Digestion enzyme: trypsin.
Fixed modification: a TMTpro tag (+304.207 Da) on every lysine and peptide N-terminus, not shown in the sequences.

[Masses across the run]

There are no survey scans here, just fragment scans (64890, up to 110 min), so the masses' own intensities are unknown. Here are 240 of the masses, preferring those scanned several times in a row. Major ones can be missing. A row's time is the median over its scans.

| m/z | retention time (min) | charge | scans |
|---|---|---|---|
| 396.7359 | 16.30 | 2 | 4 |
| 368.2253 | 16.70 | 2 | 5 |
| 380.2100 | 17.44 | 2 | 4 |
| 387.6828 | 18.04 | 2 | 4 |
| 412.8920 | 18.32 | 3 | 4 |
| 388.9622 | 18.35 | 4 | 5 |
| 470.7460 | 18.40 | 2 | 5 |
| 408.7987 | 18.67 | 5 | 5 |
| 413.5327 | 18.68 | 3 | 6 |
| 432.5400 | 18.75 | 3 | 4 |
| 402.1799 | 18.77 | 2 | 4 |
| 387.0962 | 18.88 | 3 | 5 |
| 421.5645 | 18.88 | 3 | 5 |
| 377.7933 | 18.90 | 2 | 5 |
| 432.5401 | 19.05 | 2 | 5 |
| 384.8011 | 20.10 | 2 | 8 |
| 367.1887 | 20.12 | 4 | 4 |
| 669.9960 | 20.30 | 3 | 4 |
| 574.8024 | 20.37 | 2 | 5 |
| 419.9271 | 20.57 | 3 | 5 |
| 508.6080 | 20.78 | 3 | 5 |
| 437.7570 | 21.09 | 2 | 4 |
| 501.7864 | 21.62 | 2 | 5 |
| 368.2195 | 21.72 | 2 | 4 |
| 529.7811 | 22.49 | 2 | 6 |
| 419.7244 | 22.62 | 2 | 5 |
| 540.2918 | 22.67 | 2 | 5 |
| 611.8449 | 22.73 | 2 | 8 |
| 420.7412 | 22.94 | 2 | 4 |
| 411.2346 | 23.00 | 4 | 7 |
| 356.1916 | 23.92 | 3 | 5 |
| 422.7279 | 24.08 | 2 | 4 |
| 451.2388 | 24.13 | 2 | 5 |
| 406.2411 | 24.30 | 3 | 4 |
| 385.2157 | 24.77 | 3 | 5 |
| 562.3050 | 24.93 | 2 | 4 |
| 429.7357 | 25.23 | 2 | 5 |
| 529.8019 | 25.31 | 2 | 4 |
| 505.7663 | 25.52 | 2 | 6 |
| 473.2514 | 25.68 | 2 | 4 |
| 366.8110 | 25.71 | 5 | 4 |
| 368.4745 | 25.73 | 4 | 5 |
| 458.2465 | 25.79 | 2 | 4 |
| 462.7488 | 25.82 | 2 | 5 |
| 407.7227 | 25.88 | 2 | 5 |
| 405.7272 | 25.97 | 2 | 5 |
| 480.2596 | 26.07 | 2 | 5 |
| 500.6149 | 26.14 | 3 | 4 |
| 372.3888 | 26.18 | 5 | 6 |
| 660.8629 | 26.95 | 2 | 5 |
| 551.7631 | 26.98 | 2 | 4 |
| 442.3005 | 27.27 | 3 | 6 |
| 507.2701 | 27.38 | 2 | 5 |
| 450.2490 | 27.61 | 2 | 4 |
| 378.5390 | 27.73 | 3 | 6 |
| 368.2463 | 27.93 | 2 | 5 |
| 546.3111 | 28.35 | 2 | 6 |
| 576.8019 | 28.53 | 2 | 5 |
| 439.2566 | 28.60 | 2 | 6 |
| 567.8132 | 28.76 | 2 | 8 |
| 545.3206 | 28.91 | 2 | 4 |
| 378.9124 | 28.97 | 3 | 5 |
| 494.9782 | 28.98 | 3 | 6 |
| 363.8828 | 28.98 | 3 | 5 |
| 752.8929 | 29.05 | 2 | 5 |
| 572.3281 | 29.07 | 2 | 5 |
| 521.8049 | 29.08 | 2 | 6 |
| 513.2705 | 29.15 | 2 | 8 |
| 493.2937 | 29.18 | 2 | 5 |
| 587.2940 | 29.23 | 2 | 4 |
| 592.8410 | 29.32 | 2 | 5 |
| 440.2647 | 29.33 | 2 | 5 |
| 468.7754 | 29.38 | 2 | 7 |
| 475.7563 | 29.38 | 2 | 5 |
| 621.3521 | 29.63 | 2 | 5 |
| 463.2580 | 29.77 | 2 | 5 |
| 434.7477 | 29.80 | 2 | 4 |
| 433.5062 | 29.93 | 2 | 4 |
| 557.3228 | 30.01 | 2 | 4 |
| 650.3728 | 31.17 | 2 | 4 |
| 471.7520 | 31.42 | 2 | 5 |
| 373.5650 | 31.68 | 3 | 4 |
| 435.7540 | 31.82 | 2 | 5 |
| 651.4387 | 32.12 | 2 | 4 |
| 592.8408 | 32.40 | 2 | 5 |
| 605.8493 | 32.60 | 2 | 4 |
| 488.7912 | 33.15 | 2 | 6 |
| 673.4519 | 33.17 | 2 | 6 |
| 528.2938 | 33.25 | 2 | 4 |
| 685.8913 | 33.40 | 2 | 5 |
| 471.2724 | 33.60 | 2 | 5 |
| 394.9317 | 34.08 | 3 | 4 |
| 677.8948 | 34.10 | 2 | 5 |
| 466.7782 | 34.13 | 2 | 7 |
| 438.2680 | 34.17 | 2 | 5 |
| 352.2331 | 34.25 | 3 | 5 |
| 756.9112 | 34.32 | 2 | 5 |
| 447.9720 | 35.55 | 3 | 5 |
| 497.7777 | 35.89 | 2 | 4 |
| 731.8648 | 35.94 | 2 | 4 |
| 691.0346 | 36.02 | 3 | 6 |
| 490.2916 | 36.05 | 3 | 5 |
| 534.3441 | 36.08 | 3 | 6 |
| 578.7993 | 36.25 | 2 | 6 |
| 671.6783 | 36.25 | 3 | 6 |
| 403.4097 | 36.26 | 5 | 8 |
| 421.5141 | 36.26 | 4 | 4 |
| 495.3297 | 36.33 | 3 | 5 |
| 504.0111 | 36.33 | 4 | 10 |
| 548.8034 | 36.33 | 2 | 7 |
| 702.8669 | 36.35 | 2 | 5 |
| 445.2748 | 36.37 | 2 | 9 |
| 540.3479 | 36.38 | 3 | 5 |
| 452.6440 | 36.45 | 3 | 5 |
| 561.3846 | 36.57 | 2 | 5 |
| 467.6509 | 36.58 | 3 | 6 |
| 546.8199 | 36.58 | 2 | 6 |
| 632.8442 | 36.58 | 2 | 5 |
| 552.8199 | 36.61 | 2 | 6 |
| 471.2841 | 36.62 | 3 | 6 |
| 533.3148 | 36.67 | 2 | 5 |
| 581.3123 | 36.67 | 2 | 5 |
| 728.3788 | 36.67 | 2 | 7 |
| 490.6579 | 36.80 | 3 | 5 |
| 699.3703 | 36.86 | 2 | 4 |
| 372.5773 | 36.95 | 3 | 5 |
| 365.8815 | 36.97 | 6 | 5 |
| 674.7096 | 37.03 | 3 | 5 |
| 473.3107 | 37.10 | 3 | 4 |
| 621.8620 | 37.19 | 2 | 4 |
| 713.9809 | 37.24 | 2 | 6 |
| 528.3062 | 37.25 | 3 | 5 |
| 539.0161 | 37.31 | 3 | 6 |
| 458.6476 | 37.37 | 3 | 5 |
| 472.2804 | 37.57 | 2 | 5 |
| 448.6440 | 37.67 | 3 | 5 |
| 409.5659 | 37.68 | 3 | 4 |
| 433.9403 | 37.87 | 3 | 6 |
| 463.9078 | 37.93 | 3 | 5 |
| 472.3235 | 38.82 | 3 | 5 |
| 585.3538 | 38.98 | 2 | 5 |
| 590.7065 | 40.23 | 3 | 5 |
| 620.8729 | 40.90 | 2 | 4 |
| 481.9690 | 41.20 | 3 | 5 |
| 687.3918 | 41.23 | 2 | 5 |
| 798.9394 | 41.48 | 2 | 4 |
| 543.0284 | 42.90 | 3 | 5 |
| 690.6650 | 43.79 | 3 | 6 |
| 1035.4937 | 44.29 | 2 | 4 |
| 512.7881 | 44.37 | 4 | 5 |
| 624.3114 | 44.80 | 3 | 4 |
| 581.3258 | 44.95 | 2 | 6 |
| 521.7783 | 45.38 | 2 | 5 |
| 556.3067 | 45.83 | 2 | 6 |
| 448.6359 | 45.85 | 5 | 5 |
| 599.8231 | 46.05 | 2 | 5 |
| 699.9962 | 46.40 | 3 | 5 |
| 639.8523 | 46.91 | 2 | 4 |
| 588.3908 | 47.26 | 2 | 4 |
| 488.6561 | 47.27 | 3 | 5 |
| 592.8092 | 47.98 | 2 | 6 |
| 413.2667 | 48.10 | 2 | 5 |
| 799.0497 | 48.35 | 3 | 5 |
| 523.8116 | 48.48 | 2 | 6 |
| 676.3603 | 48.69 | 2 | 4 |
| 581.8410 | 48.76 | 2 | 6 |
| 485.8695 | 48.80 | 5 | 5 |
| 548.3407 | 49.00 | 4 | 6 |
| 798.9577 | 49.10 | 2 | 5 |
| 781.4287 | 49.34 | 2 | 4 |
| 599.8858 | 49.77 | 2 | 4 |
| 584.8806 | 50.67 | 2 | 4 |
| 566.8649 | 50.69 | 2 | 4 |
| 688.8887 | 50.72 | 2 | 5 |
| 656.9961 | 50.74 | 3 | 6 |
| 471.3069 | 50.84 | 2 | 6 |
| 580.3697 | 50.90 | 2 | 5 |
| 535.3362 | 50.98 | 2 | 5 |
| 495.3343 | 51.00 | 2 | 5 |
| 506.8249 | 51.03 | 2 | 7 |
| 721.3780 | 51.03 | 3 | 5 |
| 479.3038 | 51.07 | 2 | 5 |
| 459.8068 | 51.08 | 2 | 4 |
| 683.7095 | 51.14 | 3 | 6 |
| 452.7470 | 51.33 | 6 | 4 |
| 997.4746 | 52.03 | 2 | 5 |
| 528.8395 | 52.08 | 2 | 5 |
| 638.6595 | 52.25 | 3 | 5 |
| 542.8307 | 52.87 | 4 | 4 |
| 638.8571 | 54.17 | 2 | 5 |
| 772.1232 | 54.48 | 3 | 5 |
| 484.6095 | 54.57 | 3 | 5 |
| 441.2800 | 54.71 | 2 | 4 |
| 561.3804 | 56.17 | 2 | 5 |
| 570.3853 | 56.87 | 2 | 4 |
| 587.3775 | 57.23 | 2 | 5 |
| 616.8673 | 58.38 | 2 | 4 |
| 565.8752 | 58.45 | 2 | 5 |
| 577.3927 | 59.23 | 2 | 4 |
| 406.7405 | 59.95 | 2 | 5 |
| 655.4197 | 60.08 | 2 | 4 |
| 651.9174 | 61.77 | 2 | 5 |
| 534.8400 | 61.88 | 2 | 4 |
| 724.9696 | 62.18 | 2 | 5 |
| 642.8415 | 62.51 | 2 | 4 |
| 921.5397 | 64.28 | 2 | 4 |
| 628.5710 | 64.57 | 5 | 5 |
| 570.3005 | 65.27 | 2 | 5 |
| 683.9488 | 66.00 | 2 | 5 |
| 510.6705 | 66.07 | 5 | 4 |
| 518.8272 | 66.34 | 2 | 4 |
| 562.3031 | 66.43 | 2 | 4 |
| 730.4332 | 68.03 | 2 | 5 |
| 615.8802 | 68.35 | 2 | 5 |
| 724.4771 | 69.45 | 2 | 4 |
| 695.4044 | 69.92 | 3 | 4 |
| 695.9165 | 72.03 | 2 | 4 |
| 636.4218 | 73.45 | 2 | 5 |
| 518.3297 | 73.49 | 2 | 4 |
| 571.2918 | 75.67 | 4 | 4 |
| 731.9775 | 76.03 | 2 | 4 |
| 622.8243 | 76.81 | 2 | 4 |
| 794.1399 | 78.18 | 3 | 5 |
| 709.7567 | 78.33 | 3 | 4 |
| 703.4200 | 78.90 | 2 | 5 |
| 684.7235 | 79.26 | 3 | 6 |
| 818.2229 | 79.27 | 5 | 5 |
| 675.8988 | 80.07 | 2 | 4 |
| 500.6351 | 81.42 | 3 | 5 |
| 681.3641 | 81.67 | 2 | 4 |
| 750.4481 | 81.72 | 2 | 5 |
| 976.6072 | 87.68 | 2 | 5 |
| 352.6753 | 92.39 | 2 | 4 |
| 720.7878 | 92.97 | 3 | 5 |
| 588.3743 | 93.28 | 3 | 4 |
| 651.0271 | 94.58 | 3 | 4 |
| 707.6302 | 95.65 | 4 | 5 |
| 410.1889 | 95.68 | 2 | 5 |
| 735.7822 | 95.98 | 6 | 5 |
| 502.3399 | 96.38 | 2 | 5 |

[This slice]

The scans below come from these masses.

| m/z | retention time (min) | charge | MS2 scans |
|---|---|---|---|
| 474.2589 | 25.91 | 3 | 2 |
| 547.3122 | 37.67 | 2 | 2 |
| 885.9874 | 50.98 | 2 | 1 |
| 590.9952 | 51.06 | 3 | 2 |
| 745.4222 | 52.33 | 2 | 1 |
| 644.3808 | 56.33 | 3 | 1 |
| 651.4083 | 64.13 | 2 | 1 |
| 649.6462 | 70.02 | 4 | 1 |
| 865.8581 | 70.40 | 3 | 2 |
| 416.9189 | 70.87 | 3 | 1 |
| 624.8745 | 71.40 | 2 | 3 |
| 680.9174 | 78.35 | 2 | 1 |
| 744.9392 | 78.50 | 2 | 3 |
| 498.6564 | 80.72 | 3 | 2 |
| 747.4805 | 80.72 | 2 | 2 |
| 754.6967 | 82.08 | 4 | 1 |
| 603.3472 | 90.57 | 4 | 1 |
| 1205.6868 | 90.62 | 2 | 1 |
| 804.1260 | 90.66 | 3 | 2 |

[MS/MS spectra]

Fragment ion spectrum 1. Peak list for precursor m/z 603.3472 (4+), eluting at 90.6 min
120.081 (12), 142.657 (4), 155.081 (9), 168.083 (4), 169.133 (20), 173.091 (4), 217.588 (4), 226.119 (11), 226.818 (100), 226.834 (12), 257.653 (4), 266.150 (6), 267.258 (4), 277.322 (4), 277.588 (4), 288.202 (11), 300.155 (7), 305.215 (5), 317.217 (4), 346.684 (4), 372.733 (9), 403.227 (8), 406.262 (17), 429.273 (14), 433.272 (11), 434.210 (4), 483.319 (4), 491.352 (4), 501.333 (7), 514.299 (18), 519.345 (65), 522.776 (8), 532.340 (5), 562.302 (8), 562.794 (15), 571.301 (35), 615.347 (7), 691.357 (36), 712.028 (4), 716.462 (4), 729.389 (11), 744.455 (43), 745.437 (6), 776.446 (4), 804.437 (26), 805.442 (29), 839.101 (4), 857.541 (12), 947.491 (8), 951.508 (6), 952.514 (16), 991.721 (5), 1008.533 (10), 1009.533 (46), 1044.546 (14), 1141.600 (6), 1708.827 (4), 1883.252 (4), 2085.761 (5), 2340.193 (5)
Possible sequences:
1. TIPQLLEGLPPAFNTPEIR | 0.99
Assignments:
- b2, 519.35
- b4, 744.46
- y10++, 571.30
- y4, 514.30
- b1, 406.26
- y10-NH3++, 562.79
- y9, 1044.55
- b5, 857.54
- F immonium, 120.08
- y6, 729.39
- y2, 288.20
- y8, 947.49
- y9++, 522.78
- y10-H2O++, 562.30
- b2-H2O, 501.33
- int. LEG, 300.16
- y5, 615.35
- y10, 1141.60
- int. PPA, 266.15
- whole tag, 305.22
- a4, 716.46
- y4++, 257.65
- a2, 491.35

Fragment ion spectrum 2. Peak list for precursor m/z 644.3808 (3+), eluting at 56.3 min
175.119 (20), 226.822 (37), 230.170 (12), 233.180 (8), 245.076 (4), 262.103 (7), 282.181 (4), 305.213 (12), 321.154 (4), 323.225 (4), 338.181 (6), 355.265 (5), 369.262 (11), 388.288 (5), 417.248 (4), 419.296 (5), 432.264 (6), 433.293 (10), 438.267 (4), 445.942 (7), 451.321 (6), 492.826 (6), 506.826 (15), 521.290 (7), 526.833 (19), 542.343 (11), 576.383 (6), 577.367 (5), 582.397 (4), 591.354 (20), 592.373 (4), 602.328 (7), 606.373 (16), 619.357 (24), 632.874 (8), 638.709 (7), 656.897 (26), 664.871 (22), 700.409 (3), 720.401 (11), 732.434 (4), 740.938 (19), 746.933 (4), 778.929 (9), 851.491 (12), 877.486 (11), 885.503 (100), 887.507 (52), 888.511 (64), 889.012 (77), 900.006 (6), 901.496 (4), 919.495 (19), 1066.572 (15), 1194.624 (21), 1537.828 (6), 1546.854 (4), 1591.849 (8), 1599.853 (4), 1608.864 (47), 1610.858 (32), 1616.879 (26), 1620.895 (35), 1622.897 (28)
Possible sequences:
1. KQFAQTPALYR | 0.99
Assignments:
- b6++, 656.90
- y5, 619.36
- y10, 1194.62
- y1, 175.12
- b8++, 740.94
- y8, 919.50
- b5++, 606.37
- b3++, 506.83
- y9, 1066.57
- whole tag, 305.21
- y6, 720.40
- b4++, 542.34
- b1++, 369.26
- b2++, 433.29
- y5-NH3, 602.33
- p-NH3+++, 638.71
- y2, 338.18
- y2-NH3, 321.15
- b8-NH3++, 732.43
- y8-H2O, 901.50
- int. PAL, 282.18

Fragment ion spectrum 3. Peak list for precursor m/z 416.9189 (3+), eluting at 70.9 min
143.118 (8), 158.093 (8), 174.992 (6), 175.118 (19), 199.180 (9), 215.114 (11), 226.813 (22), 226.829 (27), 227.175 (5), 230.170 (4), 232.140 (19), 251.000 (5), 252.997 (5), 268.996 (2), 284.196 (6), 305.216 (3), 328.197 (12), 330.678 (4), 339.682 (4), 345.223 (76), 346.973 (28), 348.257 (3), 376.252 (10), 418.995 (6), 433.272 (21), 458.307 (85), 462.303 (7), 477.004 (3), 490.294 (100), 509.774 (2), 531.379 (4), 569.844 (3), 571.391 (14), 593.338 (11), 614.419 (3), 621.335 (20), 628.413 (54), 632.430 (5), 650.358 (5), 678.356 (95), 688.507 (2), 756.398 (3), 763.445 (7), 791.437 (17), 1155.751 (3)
Possible sequences:
1. AGGMGLILGR | 0.99
Assignments:
- b3, 490.29
- b5, 678.36
- y4, 458.31
- y3, 345.22
- y6, 628.41
- b2, 433.27
- b4, 621.34
- y2, 232.14
- y1, 175.12
- b6, 791.44
- y5, 571.39
- y3-NH3, 328.20
- a4, 593.34
- y2-NH3, 215.11
- b1, 376.25
- int. LI-CO, 199.18
- y1-NH3, 158.09
- a6, 763.45
- a3, 462.30
- int. GLI, 284.20
- int. LI, 227.18
- a5, 650.36
- whole tag, 305.22
- a1, 348.26

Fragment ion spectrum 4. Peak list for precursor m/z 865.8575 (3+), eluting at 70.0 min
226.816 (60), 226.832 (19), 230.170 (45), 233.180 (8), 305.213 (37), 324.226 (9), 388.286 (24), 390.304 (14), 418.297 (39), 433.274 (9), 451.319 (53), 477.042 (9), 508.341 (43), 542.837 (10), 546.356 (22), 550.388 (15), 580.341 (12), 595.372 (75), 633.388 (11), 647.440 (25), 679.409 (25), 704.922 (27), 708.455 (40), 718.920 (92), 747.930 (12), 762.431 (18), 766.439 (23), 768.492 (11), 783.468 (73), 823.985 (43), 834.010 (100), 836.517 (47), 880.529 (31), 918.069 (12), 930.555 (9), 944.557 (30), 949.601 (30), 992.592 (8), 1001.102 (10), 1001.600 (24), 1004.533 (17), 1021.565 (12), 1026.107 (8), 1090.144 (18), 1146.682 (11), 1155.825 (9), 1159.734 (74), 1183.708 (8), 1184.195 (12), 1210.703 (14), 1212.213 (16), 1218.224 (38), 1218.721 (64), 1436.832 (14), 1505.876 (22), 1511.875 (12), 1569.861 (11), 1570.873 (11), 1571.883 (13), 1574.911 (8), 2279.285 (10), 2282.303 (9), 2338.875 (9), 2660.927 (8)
Possible sequences:
1. LQSEQNKPLLQLSGK | 0.99
Assignments:
- b7++, 718.92
- y3, 595.37
- y8, 1159.73
- y1, 451.32
- y5, 836.52
- b9++, 823.99
- y2, 508.34
- y4, 708.46
- b1, 418.30
- whole tag, 305.21
- b10++, 880.53
- b11++, 944.56
- y6, 949.60
- b2, 546.36
- b4, 762.43
- b6, 1004.53
- b7, 1436.83
- a1, 390.30
- b3, 633.39
- b12++, 1001.10
- int. PLL, 324.23
- b12-NH3++, 992.59

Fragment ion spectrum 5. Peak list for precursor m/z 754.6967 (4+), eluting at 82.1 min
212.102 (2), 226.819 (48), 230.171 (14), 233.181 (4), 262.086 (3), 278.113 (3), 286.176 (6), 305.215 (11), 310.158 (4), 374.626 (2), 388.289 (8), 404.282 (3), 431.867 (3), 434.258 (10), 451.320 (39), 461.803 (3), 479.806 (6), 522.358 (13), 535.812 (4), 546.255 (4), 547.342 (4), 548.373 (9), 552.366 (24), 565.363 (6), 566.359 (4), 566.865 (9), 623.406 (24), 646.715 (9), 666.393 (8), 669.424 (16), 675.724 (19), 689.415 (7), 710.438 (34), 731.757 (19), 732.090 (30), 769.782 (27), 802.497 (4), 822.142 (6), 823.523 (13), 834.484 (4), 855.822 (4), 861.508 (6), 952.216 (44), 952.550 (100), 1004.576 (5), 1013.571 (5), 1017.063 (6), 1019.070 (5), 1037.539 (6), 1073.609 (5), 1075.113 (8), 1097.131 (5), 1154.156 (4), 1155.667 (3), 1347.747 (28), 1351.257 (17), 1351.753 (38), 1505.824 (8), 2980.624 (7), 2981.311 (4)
Possible sequences:
1. ELAAIREVFGDKSPAISATK | 0.99
Assignments:
- y1, 451.32
- y4, 710.44
- b15+++ 13C, 732.09
- y3, 623.41
- y2, 552.37
- b15+++, 731.76
- b13+++, 675.72
- y5, 823.52
- whole tag, 305.22
- b1, 434.26
- b12+++, 646.72
- b11, 1505.82
- b4, 689.42
- y19+++, 861.51
- b18+++, 822.14
- b6++, 479.81
- b15++, 1097.13
- b13-NH3++, 1004.58
- b5, 802.50
- b7-NH3++, 535.81
- b2, 547.34
- b19+++, 855.82
- y16-NH3++, 1155.67

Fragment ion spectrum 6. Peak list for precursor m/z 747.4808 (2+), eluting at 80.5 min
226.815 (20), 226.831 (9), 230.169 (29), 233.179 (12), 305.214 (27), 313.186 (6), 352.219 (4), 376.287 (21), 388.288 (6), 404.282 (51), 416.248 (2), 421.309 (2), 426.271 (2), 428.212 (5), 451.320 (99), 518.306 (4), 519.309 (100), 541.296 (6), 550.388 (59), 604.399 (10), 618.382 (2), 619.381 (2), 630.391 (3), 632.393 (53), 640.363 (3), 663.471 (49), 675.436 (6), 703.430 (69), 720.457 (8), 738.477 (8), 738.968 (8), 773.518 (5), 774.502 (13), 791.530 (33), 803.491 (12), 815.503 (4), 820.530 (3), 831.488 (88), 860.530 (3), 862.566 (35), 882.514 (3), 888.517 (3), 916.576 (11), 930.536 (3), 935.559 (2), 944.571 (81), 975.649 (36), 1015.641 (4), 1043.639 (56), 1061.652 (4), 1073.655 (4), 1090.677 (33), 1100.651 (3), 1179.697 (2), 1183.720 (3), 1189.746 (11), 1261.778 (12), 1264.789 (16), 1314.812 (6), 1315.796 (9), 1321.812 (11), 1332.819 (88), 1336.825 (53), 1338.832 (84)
Possible sequences:
1. VDLAQLVK | 0.99
Assignments:
- b2, 519.31
- y1, 451.32
- b5, 831.49
- b6, 944.57
- b4, 703.43
- y2, 550.39
- b7, 1043.64
- b3, 632.39
- b1, 404.28
- y3, 663.47
- y6, 975.65
- y5, 862.57
- y7, 1090.68
- y4, 791.53
- whole tag, 305.21
- a1, 376.29
- y4-NH3, 774.50
- a5, 803.49
- a6, 916.58
- a3, 604.40
- p-H2O++, 738.48
- p-NH3++, 738.97
- a4, 675.44
- int. LAQ, 313.19
- y4-H2O, 773.52
- int. DLAQ, 428.21
- a7, 1015.64
- y7-NH3, 1073.66
- int. LAQL, 426.27

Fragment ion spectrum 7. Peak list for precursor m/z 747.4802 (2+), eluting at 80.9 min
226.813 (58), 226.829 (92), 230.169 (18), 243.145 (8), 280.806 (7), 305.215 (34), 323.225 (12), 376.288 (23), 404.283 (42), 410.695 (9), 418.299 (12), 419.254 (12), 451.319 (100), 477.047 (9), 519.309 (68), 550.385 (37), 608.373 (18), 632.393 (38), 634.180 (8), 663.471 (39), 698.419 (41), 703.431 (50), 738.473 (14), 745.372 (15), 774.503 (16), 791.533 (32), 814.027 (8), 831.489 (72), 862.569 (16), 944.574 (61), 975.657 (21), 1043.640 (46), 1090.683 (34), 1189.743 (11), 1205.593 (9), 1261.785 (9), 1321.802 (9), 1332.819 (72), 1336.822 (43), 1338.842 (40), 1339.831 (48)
Same precursor as scan 6 and at about the same time. Shared peaks include that scan's b7, y1, y2, y3, y4, y5, y6 and y7.
Possible sequences:
1. VDLAQLVK | 0.99
Assignments:
- y1, 451.32
- b5, 831.49
- b2, 519.31
- b6, 944.57
- b4, 703.43
- b7, 1043.64
- b1, 404.28
- y3, 663.47
- b3, 632.39
- y2, 550.39
- whole tag, 305.22
- y7, 1090.68
- y4, 791.53
- a1, 376.29
- y6, 975.66
- y5, 862.57
- y4-NH3, 774.50
- p-H2O++, 738.47

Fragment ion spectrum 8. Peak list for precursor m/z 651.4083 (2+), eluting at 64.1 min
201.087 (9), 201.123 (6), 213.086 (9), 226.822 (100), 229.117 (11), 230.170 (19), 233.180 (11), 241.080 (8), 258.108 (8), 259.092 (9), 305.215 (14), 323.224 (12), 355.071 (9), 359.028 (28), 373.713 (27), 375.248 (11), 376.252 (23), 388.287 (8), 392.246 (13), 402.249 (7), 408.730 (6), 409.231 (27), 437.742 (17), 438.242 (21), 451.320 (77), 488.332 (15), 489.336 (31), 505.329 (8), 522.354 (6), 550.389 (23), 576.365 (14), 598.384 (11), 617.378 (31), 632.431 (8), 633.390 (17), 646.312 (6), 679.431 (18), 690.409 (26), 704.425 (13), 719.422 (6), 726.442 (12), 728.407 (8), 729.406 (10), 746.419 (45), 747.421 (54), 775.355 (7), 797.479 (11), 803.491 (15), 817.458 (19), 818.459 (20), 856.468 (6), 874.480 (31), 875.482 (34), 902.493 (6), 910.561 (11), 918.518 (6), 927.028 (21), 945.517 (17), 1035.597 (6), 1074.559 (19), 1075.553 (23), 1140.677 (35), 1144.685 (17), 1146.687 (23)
Possible sequences:
1. SLAGAFK | 0.99
Assignments:
- y1, 451.32
- b4, 633.39
- b3, 576.37
- whole tag, 305.22
- b5, 704.43
- b1, 392.25
- y4, 726.44
- y6, 910.56
- y2, 598.38
- y5, 797.48
- b2, 505.33
Probable co-eluting peptide: ALSNPDLYEGDGELR, 3+, precursor 651.67. Ions: b2 489.34, y6 646.31, b4 690.41, y7 775.36, b6 902.49

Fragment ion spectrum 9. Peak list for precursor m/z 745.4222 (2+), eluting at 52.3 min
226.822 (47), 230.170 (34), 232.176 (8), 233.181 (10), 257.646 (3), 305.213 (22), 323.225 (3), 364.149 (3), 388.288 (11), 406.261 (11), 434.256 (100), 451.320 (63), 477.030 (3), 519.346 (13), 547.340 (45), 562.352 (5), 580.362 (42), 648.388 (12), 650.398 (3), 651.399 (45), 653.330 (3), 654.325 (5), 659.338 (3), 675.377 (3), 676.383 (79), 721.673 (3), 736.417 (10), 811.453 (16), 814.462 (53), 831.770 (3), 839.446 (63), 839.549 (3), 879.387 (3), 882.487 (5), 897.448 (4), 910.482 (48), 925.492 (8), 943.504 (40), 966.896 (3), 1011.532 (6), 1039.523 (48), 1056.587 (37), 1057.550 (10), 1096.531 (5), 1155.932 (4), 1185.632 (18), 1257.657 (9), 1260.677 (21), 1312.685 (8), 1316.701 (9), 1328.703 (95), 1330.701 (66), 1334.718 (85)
Possible sequences:
1. EIEYAEK | 0.99
Assignments:
- b1, 434.26
- b3, 676.38
- y1, 451.32
- b4, 839.45
- y4, 814.46
- b6, 1039.52
- b5, 910.48
- b2, 547.34
- y3, 651.40
- y2, 580.36
- y5, 943.50
- y6, 1056.59
- whole tag, 305.21
- a4, 811.45
- a2, 519.35
- a3, 648.39
- a1, 406.26
- p-H2O++, 736.42
- y5-H2O, 925.49
- a6, 1011.53
- y2-H2O, 562.35
- a5, 882.49
- int. EYA, 364.15

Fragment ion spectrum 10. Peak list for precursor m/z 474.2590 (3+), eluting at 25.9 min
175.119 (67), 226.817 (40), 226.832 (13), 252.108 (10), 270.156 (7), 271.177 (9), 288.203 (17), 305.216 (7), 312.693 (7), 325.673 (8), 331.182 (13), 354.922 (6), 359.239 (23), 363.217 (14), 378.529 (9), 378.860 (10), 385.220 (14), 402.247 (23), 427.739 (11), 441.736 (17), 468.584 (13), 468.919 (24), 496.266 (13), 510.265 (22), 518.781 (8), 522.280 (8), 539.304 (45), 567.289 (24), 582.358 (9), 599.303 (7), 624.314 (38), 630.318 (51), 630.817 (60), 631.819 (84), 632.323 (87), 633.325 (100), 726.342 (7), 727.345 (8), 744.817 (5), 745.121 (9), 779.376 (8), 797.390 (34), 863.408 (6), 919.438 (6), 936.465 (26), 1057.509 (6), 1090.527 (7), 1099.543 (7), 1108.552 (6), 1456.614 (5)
Possible sequences:
1. YREEHNLR | 0.99
Assignments:
- y1, 175.12
- y4, 539.30
- y6, 797.39
- y7-NH3, 936.47
- b6++, 567.29
- y3, 402.25
- b5++, 510.27
- b4++, 441.74
- y2, 288.20
- y3-NH3, 385.22
- p-NH3+++, 468.58
- y2-NH3, 271.18
- y5-H2O++, 325.67
- y4-NH3, 522.28
- y6-H2O, 779.38
- whole tag, 305.22
- y4++, 270.16
- b2++, 312.69

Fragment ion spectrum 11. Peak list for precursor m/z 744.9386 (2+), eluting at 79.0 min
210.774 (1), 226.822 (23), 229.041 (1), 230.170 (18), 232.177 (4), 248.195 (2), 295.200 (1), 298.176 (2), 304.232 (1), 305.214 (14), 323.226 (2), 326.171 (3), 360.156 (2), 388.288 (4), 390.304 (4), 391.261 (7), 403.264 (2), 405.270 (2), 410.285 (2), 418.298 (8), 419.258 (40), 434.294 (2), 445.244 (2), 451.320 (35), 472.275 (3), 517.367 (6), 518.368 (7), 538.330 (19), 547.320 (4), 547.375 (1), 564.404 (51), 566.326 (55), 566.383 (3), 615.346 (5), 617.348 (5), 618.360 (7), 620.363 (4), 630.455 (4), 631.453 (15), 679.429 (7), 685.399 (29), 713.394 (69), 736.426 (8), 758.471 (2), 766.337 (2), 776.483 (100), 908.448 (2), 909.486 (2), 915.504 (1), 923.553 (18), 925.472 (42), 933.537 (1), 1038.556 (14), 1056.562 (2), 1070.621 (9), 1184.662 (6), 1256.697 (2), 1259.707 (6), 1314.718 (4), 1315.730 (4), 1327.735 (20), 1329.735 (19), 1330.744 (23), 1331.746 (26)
Possible sequences:
1. NFFPDIK | 0.99
Assignments:
- y4, 776.48
- b3, 713.39
- b2, 566.33
- y2, 564.40
- b5, 925.47
- b1, 419.26
- y1, 451.32
- a3, 685.40
- a2, 538.33
- y5, 923.55
- whole tag, 305.21
- b6, 1038.56
- y6, 1070.62
- p-NH3++, 736.43
- y3, 679.43
- a1, 391.26
- int. PDI, 326.17
- y4-H2O, 758.47
- b5-NH3, 908.45
- int. FPD, 360.16
- y1-NH3, 434.29
- y2-NH3, 547.38

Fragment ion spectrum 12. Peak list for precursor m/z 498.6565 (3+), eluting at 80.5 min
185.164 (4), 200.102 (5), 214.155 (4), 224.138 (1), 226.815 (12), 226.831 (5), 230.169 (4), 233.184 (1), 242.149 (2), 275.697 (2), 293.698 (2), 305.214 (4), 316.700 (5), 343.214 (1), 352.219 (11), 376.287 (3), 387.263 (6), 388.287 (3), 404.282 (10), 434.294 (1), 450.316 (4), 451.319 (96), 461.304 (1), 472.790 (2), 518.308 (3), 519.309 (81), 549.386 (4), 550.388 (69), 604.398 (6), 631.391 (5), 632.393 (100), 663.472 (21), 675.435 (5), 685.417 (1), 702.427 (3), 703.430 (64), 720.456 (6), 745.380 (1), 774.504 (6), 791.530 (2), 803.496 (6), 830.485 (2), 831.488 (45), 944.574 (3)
The same neutral mass as scan 6, in a different charge state and at about the same time. The peaks in common include that scan's b3, b4, b5, b6, y1, y2, y3 and y4.
Possible sequences:
1. VDLAQLVK | 0.99
Assignments:
- b3, 632.39
- y1, 451.32
- b2, 519.31
- y2, 550.39
- b4, 703.43
- b5, 831.49
- y3, 663.47
- b1, 404.28
- a3, 604.40
- y4-NH3, 774.50
- a5, 803.50
- a4, 675.44
- int. AQ, 200.10
- whole tag, 305.21
- int. QL-CO, 214.16
- b6, 944.57
- a1, 376.29
- y4, 791.53
- y2++, 275.70
- int. QL, 242.15
- b4-H2O, 685.42
- y1-NH3, 434.29

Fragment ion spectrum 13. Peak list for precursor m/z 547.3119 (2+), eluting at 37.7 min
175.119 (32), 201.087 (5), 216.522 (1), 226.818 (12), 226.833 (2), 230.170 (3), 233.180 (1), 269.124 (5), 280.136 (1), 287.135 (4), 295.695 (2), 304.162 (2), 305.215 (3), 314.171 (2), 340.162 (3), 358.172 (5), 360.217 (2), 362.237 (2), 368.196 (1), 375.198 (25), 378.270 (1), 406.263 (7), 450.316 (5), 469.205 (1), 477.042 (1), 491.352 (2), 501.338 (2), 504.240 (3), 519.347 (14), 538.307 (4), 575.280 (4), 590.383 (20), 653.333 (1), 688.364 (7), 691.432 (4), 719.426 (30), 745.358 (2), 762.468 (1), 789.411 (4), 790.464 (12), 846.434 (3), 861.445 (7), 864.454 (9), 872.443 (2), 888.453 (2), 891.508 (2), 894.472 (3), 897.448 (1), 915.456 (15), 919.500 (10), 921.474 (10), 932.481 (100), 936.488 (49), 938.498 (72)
Possible sequences:
1. TLAEAER | 0.99
Assignments:
- y1, 175.12
- b4, 719.43
- y3, 375.20
- b3, 590.38
- b2, 519.35
- b5, 790.46
- b6, 919.50
- y6, 688.36
- b1, 406.26
- y3-NH3, 358.17
- p-H2O++, 538.31
- y2-NH3, 287.14
- y5, 575.28
- a4, 691.43
- whole tag, 305.22
- y4, 504.24
- y2, 304.16
- b2-H2O, 501.34
- a2, 491.35
- int. LAE, 314.17
- a6, 891.51
- a1, 378.27
- a5, 762.47

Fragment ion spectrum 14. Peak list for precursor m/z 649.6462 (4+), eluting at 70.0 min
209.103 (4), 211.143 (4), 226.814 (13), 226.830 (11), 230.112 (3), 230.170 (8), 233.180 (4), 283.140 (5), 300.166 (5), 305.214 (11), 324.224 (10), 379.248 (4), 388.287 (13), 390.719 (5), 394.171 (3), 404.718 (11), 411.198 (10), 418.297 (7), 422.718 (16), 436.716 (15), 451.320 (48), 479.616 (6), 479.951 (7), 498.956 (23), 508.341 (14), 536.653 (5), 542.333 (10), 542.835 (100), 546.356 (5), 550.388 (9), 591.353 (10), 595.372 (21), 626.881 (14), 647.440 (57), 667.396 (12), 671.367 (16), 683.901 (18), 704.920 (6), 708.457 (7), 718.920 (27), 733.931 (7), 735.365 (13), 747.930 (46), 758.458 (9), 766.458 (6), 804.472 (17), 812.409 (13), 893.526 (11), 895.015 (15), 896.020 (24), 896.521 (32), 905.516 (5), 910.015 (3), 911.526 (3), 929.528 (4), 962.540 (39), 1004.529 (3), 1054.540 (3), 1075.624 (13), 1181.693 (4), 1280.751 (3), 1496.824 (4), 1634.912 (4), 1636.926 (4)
The same neutral mass as scan 4, in a different charge state and at about the same time. Recurring here: that scan's b1, b2, b6, b7++, y1, y2, y3 and y4.
Possible sequences:
1. LQSEQNKPLLQLSGK | 0.99
Assignments:
- y1, 451.32
- b7++, 718.92
- y3, 595.37
- y2, 508.34
- whole tag, 305.21
- y4, 708.46
- b1, 418.30
- b2, 546.36
- b6, 1004.53

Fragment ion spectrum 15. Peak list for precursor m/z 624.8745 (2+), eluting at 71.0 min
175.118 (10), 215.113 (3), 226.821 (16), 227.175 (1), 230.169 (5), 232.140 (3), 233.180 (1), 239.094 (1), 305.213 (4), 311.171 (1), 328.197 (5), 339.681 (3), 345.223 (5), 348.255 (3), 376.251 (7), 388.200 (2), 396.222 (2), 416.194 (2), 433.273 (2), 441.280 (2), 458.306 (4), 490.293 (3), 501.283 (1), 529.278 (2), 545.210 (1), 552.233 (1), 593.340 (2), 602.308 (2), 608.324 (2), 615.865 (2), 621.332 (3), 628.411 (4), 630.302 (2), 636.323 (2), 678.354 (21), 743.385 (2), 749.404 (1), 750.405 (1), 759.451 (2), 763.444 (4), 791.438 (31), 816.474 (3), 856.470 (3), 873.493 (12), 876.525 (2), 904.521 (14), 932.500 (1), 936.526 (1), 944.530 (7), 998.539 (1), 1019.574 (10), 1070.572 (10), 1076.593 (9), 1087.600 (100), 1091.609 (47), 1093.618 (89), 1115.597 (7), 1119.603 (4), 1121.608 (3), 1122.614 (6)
Same neutral mass as scan 3, in a different charge state and at about the same time. Recurring here: scan 3's b4, b5, b6, y1, y2, y3, y4 and y6.
Possible sequences:
1. AGGMGLILGR | 0.99
Assignments:
- b6, 791.44
- b5, 678.35
- b7, 904.52
- y9, 873.49
- y1, 175.12
- b1, 376.25
- y3, 345.22
- y3-NH3, 328.20
- a6, 763.44
- y4, 458.31
- y6, 628.41
- whole tag, 305.21
- y8, 816.47
- y2-NH3, 215.11
- a1, 348.26
- b4, 621.33
- y9-NH3, 856.47
- y2, 232.14
- b3, 490.29
- p-H2O++, 615.87
- a7, 876.53
- b2, 433.27
- y7, 759.45
- a4, 593.34
- y4-NH3, 441.28

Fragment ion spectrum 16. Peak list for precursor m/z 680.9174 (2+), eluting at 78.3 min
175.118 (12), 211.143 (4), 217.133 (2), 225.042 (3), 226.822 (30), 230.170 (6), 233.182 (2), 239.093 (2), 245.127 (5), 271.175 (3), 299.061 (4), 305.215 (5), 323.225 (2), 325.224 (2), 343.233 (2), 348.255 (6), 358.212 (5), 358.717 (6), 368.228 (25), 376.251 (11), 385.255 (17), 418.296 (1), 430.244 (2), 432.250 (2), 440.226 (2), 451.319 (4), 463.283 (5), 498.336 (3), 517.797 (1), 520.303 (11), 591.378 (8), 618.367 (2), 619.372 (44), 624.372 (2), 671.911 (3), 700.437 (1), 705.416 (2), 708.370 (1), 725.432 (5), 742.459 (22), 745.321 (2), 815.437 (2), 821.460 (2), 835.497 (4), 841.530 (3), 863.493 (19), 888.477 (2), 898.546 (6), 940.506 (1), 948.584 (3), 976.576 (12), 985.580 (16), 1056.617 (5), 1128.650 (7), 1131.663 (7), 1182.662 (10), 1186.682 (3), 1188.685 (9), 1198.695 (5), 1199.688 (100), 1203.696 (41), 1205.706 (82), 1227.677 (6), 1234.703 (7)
Possible sequences:
1. ASGVPFIPLR | 0.99
Assignments:
- b4, 619.37
- y3-NH3, 368.23
- y6, 742.46
- b6, 863.49
- y3, 385.26
- y9, 985.58
- y1, 175.12
- b7, 976.58
- b1, 376.25
- b3, 520.30
- a4, 591.38
- y8, 898.55
- a1, 348.26
- y6-NH3, 725.43
- whole tag, 305.22
- b2, 463.28
- int. PFI, 358.21
- a6, 835.50
- a7, 948.58
- y7, 841.53
- y4, 498.34
- p-H2O++, 671.91
- y2-NH3, 271.18

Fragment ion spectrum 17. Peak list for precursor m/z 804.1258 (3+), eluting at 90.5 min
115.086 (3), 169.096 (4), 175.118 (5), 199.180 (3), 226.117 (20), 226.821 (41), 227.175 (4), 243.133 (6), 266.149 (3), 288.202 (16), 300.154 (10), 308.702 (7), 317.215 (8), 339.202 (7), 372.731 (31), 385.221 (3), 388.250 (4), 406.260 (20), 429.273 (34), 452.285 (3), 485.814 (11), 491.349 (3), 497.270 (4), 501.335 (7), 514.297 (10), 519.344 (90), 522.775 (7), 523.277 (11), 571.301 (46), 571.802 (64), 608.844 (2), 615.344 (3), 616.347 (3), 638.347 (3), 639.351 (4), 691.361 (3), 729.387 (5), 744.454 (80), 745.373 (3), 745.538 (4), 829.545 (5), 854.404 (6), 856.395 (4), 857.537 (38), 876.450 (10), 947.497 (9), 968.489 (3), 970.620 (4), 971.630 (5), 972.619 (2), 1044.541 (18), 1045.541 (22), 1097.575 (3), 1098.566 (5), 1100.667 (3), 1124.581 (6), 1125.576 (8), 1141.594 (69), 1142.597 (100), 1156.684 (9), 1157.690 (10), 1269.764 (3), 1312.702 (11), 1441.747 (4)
The same neutral mass as scan 1, in a different charge state and at about the same time. Recurring here: scan 1's y4, y5, y6, y8, y9, y9++, y10 and y10++.
Possible sequences:
1. TIPQLLEGLPPAFNTPEIR | 0.99
Assignments:
- b2, 519.34
- b4, 744.45
- y10, 1141.59
- y10++ 13C, 571.80
- y10++, 571.30
- b5, 857.54
- y9 13C, 1045.54
- int. PQ, 226.12
- b1, 406.26
- y9, 1044.54
- y2, 288.20
- y7, 876.45
- b8 13C, 1157.69
- y4, 514.30
- int. LEG, 300.15
- b8, 1156.68
- y8, 947.50
- y9++, 522.78
- int. IPQ, 339.20
- b2-H2O, 501.34
- int. LE, 243.13
- y6, 729.39
- y1, 175.12
- a5, 829.55
- b6 13C, 971.63
- b6, 970.62
- int. PA, 169.10
- int. LL, 227.18
- y4-NH3, 497.27
- int. LL-CO, 199.18
- b9, 1269.76
- a2, 491.35
- int. IPQL, 452.29
- int. PQLLEG, 638.35
- int. PPA, 266.15
- y5, 615.34

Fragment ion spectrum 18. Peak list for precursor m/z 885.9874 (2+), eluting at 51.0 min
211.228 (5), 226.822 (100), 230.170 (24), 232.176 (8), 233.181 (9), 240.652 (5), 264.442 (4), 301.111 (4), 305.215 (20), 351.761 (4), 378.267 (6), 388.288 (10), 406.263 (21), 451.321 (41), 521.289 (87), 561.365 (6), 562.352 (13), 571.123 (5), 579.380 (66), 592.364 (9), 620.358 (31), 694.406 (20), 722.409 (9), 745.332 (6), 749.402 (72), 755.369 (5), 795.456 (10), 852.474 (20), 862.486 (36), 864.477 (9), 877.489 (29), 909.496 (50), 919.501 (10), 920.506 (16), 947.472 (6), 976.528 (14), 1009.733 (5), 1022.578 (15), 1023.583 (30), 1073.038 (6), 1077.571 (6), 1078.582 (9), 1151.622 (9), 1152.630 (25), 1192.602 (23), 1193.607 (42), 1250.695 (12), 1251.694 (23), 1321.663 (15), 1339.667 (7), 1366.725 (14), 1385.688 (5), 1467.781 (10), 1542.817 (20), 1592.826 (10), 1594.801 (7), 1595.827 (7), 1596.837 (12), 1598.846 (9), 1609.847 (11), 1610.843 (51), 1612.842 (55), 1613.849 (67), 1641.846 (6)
Possible sequences:
1. TDVELGGTDQK | 0.99
Assignments:
- b2, 521.29
- b4, 749.40
- y2, 579.38
- y6, 909.50
- y1, 451.32
- b5, 862.49
- b3, 620.36
- b9, 1192.60
- b1, 406.26
- whole tag, 305.22
- y3, 694.41
- y5, 852.47
- y7, 1022.58
- b7, 976.53
- y2-NH3, 562.35
- y9, 1250.70
- b6, 919.50
- y4, 795.46
- a3, 592.36
- y8, 1151.62
- b8, 1077.57
- y2-H2O, 561.37
- a1, 378.27

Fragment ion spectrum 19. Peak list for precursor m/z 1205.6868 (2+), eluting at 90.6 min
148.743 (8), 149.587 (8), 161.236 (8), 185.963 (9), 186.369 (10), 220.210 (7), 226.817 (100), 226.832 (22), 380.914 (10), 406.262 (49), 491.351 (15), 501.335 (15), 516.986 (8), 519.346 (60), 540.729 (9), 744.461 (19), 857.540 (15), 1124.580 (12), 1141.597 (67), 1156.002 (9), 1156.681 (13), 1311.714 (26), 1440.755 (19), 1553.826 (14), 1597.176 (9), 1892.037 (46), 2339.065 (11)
The same neutral mass as scan 1, at another charge and at about the same time. Shared peaks include scan 1's b1, b2, b4, b5 and y10.
Possible sequences:
1. TIPQLLEGLPPAFNTPEIR | 0.90
Assignments:
- y10, 1141.60
- b2, 519.35
- b1, 406.26
- y17, 1892.04
- y12, 1311.71
- b4, 744.46
- y13, 1440.76
- b2-H2O, 501.34
- a2, 491.35
- b5, 857.54
- y14, 1553.83
- b8, 1156.68
- y10-NH3, 1124.58

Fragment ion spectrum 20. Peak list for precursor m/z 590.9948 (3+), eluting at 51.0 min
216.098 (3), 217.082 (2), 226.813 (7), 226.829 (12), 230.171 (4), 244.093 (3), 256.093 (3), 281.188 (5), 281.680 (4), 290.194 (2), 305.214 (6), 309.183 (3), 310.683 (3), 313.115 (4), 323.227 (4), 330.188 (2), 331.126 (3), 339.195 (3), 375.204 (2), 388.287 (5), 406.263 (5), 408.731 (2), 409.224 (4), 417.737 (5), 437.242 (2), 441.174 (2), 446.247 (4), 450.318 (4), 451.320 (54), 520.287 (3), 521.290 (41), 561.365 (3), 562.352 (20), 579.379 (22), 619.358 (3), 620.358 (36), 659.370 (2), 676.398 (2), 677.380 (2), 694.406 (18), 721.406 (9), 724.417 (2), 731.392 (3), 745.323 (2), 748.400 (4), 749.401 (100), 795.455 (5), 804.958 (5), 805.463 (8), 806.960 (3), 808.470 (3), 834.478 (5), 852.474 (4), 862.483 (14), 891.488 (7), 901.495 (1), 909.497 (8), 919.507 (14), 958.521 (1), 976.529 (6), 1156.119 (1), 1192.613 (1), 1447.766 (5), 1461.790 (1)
The same neutral mass as scan 18, in a different charge state and at about the same time. Shared peaks include that scan's b7, b9, y1, y2, y3, y4, y5 and y6.
Possible sequences:
1. TDVELGGTDQK | 0.99
Assignments:
- b4, 749.40
- y1, 451.32
- b2, 521.29
- b3, 620.36
- y2, 579.38
- y2-NH3, 562.35
- y3, 694.41
- b5, 862.48
- b6, 919.51
- a4, 721.41
- y6, 909.50
- y6-H2O, 891.49
- b7, 976.53
- whole tag, 305.21
- y4, 795.46
- b1, 406.26
- y5-H2O++, 417.74
- y2-NH3++, 281.68
- y5, 852.47
- y6-H2O++, 446.25
- int. DQ, 244.09
- y2-H2O, 561.37
- int. GGT, 216.10
- y3-NH3++, 339.20
- int. GGTD, 331.13
- b4-H2O, 731.39
- y3-NH3, 677.38
- int. TD, 217.08
- y2++, 290.19
- y3-H2O, 676.40
- b6-H2O, 901.50
- b9, 1192.61
- b7-H2O, 958.52

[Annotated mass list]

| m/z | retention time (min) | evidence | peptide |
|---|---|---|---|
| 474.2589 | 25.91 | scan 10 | YREEHNLR |
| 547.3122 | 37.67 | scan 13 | TLAEAER |
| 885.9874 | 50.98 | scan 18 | TDVELGGTDQK |
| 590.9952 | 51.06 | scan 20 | TDVELGGTDQK |
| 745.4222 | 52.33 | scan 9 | EIEYAEK |
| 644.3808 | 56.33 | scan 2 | KQFAQTPALYR |
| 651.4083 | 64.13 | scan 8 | SLAGAFK |
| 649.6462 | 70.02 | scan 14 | LQSEQNKPLLQLSGK |
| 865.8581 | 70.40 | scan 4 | LQSEQNKPLLQLSGK |
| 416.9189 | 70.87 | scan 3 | AGGMGLILGR |
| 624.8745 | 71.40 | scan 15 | AGGMGLILGR |
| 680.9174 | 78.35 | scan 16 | ASGVPFIPLR |
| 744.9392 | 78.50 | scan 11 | NFFPDIK |
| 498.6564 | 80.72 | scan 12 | VDLAQLVK |
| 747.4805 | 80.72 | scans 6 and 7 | VDLAQLVK |
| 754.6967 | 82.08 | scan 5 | ELAAIREVFGDKSPAISATK |
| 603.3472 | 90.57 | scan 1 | TIPQLLEGLPPAFNTPEIR |
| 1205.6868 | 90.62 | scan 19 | TIPQLLEGLPPAFNTPEIR |
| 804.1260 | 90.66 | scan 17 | TIPQLLEGLPPAFNTPEIR |